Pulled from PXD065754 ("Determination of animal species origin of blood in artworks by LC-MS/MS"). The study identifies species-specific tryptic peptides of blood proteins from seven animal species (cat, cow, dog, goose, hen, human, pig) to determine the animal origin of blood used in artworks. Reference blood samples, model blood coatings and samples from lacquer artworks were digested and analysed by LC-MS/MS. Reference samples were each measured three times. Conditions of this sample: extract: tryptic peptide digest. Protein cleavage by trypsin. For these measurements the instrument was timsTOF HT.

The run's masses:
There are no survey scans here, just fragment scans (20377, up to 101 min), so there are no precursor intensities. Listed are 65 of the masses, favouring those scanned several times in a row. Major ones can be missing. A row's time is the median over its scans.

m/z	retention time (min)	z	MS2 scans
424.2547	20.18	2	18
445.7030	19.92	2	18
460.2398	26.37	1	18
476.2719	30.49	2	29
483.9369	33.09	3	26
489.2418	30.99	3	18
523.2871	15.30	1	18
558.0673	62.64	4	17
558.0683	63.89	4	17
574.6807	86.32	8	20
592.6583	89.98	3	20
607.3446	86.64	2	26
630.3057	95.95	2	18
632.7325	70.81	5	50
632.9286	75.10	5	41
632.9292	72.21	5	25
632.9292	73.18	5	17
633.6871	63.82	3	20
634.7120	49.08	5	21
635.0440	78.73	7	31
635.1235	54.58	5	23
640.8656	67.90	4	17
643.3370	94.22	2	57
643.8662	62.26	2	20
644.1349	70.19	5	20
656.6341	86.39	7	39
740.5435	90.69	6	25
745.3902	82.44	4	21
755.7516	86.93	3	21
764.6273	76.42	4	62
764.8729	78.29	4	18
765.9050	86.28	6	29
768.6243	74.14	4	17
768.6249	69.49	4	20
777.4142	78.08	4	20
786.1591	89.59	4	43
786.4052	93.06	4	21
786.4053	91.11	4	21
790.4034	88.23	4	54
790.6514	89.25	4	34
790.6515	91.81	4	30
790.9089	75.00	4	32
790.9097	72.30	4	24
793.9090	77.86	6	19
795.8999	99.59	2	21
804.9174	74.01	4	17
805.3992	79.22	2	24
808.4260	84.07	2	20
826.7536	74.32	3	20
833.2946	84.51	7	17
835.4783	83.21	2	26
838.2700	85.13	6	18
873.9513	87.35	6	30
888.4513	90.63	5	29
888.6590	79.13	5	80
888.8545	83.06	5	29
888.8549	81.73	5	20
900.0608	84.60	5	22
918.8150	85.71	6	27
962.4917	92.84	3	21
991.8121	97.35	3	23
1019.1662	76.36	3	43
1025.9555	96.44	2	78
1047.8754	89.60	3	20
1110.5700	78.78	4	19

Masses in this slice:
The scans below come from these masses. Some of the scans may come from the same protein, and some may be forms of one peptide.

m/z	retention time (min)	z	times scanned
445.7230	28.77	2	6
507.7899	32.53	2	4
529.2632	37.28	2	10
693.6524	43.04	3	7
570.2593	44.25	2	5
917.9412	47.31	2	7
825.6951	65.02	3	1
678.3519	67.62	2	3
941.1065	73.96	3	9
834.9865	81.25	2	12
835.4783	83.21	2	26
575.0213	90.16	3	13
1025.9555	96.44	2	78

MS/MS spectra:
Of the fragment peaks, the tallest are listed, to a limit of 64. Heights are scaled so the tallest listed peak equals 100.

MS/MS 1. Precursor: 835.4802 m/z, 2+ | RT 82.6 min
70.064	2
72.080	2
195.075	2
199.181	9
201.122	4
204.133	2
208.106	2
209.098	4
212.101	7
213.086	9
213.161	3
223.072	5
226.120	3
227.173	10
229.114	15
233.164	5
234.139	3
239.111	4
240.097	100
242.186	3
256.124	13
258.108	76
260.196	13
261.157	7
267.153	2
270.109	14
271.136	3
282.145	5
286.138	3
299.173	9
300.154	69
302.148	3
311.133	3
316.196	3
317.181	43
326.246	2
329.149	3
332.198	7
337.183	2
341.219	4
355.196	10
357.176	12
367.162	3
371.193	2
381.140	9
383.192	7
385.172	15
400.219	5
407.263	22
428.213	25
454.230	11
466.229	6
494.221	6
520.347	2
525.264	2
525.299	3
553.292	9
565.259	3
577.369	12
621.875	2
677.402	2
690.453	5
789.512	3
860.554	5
First choice: AVQ[Deamidated]QPDGLAVLGIFLK
Confidence: strong
Other contenders: AVQQ[Deamidated]PDGLAVLGIFLK [very weak]
From: Carbonic anhydrase (CA2, A0ABI7XXV4)
Fragment annotation for the leading candidate:
imm(P) 70.064
imm(V) 72.080
y2-H2O 242.186
y2 260.196
internal PDG 270.109
b3-H2O 282.145
internal DGL 286.138
b3 300.154
internal GLAV 341.219
internal VQ[Deamidated]Q 357.176
internal PDGL 383.192
a4 400.219
y3 407.263
b4 428.213
internal VQ[Deamidated]QP 454.230
y4 520.347
b5 525.264
internal PDGLAV 553.292
y5 577.369
y12²⁺ 621.875
y6 690.453
y8 860.554

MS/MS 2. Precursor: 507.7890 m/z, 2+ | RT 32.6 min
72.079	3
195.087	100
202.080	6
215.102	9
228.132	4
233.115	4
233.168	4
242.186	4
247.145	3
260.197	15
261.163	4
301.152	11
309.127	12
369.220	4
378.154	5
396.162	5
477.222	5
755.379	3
First choice: GHNSVFLLK
Confidence: very strong
From: Hemopexin (HPX, A0A8C0T7L3, Canis lupus)
Fragment annotation:
imm(V) 72.079
b2 195.087
internal NS 202.080
y2-H2O 242.186
internal VF 247.145
y2 260.197
internal NSV 301.152
b3 309.127
b4-H2O 378.154
b4 396.162
b5-H2O 477.222
b7 755.379

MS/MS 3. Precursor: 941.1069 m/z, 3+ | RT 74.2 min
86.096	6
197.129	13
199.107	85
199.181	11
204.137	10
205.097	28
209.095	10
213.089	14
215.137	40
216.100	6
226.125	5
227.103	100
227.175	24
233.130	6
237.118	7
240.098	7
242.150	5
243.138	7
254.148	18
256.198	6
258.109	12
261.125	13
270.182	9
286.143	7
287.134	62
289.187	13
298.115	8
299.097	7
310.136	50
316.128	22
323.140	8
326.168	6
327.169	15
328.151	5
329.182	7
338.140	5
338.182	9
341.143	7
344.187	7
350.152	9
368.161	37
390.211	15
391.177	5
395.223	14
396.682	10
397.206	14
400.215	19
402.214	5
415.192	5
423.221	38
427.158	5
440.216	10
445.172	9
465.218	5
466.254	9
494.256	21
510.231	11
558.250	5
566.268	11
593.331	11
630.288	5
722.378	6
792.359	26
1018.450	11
First choice: GFYPPDIAVEWEITGQPEPENNYR
Confidence: strong
From: IgG constant region (A0A291NHG6)
Fragment annotation:
imm(L/I) 86.096
b2 205.097
y2 338.182
b3-H2O 350.152
b3 368.161
y6²⁺ 396.682
b4 465.218
y4 566.268
y6 792.359
y8 1018.450

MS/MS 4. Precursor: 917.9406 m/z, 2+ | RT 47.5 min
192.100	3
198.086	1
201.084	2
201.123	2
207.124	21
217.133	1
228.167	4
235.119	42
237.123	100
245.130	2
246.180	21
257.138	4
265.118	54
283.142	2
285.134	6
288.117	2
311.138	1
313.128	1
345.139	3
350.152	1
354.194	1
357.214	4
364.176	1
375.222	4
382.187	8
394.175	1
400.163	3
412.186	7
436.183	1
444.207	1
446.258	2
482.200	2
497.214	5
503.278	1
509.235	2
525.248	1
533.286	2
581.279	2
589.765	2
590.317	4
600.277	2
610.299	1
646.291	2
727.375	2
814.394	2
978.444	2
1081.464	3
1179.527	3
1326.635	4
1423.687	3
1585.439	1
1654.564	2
First choice: TYFVNTEM[Oxidation]SRSQISR
Confidence: weak
From: Adenylate cyclase type 2 (ADCY2, A0A8C0TQ58, Canis lupus), if the peptide is right
Fragment annotation:
internal IS 201.123
a2 237.123
b2 265.118
internal YF-CO 283.142
internal YF 311.138
internal NTE 345.139
b3-H2O 394.175
b3 412.186
internal VNTE 444.207
y5 590.317
y12 1423.687

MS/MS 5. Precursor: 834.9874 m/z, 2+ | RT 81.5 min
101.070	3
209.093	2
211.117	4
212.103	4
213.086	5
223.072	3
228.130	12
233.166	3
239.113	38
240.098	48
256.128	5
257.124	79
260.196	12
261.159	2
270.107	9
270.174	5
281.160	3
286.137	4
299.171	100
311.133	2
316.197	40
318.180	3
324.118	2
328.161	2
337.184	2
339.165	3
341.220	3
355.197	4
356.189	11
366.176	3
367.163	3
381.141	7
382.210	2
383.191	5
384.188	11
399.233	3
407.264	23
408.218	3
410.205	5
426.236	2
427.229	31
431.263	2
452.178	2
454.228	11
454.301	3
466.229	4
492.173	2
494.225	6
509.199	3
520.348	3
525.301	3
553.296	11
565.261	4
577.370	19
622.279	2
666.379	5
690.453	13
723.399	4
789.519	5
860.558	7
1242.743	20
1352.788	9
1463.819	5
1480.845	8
Against scan 1, the neutral mass is about 0.99 Da lighter. Shared peaks include that scan's y2, y3, y4, y5, y6 and y8. Moved by the same mass: scan 1's b3 to 299.171, b4 to 427.229.
First choice: AVQQPDGLAVLGIFLK
Confidence: very strong
From: Carbonic anhydrase (CA2, A0ABI7XXV4)
Fragment annotation:
imm(Q) 101.070
y2 260.196
internal PDG 270.107
b3-H2O 281.160
internal DGL 286.137
b3 299.171
internal GIF 318.180
internal GLAV 341.220
internal VQQ 356.189
internal PDGL 383.191
a4 399.233
y3 407.264
b4-NH3 410.205
b4 427.229
internal LGIF 431.263
internal PDGLA 454.228
y4 520.348
internal PDGLAV 553.296
y5 577.370
b6-NH3 622.279
y6 690.453
y7 789.519
y8 860.558
y12 1242.743
y13-H2O 1352.788
y14-H2O 1480.845

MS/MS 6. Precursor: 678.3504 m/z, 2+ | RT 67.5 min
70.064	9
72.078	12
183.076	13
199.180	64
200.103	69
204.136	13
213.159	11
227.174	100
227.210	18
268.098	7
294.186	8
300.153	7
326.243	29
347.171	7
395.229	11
First choice: AQFSWIEVTFK
Confidence: moderate
From: Inter-alpha-trypsin inhibitor heavy chain 4 (ITIH4, A0ABI7XZM6), if the peptide is right
Fragment annotation:
imm(V) 72.078
b2-NH3 183.076
b2 200.103
y2 294.186
b3 347.171
y3 395.229

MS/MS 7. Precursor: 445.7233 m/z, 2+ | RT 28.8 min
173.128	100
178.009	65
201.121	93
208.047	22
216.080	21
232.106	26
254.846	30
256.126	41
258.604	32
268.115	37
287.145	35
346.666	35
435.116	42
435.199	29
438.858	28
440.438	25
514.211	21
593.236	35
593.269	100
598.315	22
First choice: SLPSAMER
Confidence: very weak
From: a variant or close relative of IgG constant region (A0A291NHG6), if the peptide is right
Fragment annotation:
a2 173.128
b2 201.121
y3 435.199
y5 593.269

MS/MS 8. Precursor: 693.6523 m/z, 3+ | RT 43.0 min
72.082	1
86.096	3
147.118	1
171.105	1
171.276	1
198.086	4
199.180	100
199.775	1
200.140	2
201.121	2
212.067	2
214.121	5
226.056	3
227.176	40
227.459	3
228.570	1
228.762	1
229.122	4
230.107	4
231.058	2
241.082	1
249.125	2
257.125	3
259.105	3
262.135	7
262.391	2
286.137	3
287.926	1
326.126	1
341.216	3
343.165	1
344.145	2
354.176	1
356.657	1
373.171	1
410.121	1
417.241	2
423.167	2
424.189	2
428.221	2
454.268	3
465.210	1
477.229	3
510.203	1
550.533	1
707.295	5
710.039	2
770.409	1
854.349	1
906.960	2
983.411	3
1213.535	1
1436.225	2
First choice: IINNGHSFNVEFDDSQDK
Confidence: strong
From: Carbonic anhydrase (CA2, A0ABI7XXV4)
Fragment annotation:
imm(V) 72.082
imm(L/I) 86.096
a2 199.180
b2 227.176
y2 262.135
b3 341.216
y3-NH3 373.171
y4 477.229
y6 707.295
y7 854.349
y8 983.411

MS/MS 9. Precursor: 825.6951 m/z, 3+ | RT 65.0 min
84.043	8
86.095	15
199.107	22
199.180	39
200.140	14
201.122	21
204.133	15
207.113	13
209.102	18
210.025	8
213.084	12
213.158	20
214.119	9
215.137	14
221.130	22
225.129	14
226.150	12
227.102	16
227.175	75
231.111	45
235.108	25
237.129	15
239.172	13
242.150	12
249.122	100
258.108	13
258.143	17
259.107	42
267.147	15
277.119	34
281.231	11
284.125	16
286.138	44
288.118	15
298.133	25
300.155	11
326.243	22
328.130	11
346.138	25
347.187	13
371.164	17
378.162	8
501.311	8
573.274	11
First choice: not identified

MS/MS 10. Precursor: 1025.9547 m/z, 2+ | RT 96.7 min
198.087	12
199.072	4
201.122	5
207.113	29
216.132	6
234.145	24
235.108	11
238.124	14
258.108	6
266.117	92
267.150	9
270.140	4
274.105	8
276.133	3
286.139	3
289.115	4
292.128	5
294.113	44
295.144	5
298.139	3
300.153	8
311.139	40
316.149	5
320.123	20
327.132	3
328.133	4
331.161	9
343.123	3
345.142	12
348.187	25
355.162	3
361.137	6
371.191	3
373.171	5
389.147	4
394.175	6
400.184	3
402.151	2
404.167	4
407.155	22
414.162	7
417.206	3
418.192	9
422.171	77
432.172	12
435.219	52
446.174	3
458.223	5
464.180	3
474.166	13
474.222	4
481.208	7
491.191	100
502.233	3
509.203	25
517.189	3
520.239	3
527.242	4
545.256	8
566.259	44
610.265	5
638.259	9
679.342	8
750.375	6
First choice: no reliable match

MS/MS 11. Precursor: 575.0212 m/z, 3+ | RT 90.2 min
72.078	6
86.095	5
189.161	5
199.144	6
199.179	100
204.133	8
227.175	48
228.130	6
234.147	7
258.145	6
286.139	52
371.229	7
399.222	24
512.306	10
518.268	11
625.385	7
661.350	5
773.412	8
First choice: LLGDILIIVLAAHFSK
Confidence: strong
From: Hemoglobin subunit beta (HBB, P02112, Gallus gallus) (or a close relative)
Fragment annotation:
imm(V) 72.078
imm(L/I) 86.095
a2 199.179
b2 227.175
y2 234.147
internal LGD 286.139
a4 371.229
b4 399.222
b5 512.306
y4 518.268
b6 625.385

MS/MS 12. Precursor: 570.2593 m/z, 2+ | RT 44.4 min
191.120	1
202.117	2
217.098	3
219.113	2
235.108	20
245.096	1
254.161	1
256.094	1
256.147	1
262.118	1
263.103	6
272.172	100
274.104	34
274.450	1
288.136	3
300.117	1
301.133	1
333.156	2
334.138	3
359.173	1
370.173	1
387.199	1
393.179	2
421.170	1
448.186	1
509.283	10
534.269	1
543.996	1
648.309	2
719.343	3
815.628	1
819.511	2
First choice: SADFANFDPR
Confidence: very strong
From: Carbonic anhydrase (CA2, A0ABI7XXV4)
Fragment annotation:
internal FA-CO 191.120
internal FA 219.113
internal DF-CO 235.108
y2-H2O 254.161
b3-H2O 256.094
internal NF 262.118
internal DF 263.103
y2 272.172
b3 274.104
internal FAN 333.156
internal ADF 334.138
y3-NH3 370.173
y3 387.199
a4 393.179
b4 421.170
internal DFAN 448.186
y4 534.269
y5 648.309
y6 719.343

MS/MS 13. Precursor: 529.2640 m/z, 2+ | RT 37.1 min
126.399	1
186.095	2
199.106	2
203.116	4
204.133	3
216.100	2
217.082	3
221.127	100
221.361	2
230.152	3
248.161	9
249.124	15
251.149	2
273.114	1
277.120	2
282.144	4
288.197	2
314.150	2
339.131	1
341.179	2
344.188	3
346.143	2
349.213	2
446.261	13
First choice: EFFSTLEGK
Confidence: very weak
From: Coiled-coil domain-containing protein 151 isoform 1 (A0A4X1VMK4, Sus scrofa), if the peptide is right
Fragment annotation:
y2 204.133
a2 249.124
b2 277.120
y4 446.261

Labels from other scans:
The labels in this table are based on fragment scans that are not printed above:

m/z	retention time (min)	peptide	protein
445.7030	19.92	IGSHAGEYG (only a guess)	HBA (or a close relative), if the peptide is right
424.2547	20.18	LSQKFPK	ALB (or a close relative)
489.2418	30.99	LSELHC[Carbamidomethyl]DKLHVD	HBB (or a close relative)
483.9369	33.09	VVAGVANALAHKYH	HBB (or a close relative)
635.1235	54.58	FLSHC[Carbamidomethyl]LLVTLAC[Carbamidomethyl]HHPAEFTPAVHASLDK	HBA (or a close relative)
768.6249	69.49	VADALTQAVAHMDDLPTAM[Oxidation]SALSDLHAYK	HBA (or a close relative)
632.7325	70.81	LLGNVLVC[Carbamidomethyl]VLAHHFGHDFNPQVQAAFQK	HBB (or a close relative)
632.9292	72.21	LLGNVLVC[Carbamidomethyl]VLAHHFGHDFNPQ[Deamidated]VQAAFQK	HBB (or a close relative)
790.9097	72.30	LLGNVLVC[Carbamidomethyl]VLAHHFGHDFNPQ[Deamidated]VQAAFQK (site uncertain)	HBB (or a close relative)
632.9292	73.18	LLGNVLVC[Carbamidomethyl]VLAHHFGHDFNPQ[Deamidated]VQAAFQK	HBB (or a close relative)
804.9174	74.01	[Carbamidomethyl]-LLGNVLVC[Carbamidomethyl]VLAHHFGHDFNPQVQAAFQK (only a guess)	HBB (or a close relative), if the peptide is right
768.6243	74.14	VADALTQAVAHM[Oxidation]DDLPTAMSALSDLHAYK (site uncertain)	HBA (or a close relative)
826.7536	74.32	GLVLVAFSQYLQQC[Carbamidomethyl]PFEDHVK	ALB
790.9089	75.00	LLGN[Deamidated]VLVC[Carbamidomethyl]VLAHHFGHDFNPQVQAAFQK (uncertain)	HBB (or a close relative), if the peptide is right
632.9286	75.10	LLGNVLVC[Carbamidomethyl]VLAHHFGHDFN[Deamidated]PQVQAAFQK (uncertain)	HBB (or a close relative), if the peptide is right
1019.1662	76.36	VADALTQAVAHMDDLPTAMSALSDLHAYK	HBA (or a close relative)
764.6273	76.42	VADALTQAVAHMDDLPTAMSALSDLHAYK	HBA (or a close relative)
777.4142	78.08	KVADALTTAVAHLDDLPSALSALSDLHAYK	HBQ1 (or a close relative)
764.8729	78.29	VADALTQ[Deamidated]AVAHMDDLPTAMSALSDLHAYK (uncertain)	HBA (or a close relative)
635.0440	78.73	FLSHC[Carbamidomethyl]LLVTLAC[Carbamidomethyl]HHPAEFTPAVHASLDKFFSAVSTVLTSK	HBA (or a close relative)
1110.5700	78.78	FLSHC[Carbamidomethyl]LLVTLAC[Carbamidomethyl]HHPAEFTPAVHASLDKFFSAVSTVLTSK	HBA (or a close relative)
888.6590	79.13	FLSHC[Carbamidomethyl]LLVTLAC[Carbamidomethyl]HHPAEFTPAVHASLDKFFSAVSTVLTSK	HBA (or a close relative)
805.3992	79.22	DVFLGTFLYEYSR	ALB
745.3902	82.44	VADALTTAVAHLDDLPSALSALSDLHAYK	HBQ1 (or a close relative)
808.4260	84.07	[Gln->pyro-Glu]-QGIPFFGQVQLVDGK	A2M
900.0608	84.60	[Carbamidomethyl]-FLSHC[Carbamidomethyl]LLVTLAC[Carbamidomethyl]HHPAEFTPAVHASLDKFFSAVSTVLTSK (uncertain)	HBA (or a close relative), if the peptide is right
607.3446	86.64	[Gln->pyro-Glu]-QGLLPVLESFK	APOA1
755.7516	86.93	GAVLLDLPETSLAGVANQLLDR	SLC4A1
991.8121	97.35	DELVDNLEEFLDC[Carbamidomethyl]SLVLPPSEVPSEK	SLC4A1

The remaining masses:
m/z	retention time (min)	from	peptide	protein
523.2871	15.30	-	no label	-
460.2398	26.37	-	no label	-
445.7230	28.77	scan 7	SLPSAMER (only a guess)	a variant or close relative of IgG constant region (A0A291NHG6), if the peptide is right
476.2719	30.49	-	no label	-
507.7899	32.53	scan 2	GHNSVFLLK	HPX
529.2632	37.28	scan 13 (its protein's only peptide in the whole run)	EFFSTLEGK (only a guess)	Coiled-coil domain-containing protein 151 isoform 1 (A0A4X1VMK4), if the peptide is right (rests on one peptide)
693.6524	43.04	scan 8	IINNGHSFNVEFDDSQDK	CA2
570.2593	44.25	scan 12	SADFANFDPR	CA2
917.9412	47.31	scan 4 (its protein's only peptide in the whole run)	TYFVNTEM[Oxidation]SRSQISR (uncertain)	ADCY2, if the peptide is right (rests on one peptide)
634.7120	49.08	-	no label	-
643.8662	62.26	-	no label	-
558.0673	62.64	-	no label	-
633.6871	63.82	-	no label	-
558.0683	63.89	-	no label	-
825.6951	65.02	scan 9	no label	-
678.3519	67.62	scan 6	AQFSWIEVTFK (uncertain)	ITIH4, if the peptide is right
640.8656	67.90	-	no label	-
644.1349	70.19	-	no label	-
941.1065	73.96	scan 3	GFYPPDIAVEWEITGQPEPENNYR	IgG constant region (A0A291NHG6)
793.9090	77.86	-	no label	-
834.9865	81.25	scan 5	AVQQPDGLAVLGIFLK	CA2
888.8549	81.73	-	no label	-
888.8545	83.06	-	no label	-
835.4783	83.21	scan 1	AVQ[Deamidated]QPDGLAVLGIFLK (site uncertain)	CA2
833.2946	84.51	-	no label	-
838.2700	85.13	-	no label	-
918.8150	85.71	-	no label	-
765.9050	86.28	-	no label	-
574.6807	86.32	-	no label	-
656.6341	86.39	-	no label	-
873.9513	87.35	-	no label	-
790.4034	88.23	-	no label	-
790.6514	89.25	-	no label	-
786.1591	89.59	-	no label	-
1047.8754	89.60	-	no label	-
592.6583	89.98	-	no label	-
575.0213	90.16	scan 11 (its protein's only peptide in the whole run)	LLGDILIIVLAAHFSK	HBB (or a close relative) (rests on one peptide)
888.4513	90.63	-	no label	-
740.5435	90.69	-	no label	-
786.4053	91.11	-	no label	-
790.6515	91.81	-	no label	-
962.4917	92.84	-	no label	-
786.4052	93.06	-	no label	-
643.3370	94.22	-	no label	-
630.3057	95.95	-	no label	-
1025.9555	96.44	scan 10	no label	-
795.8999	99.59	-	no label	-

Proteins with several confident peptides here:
- Scans 1, 5, 8 and 12: 3 peptides of Carbonic anhydrase (CA2, A0ABI7XXV4). These scans cover residues 59-76, 133-148 and 172-181 of its 260 residues.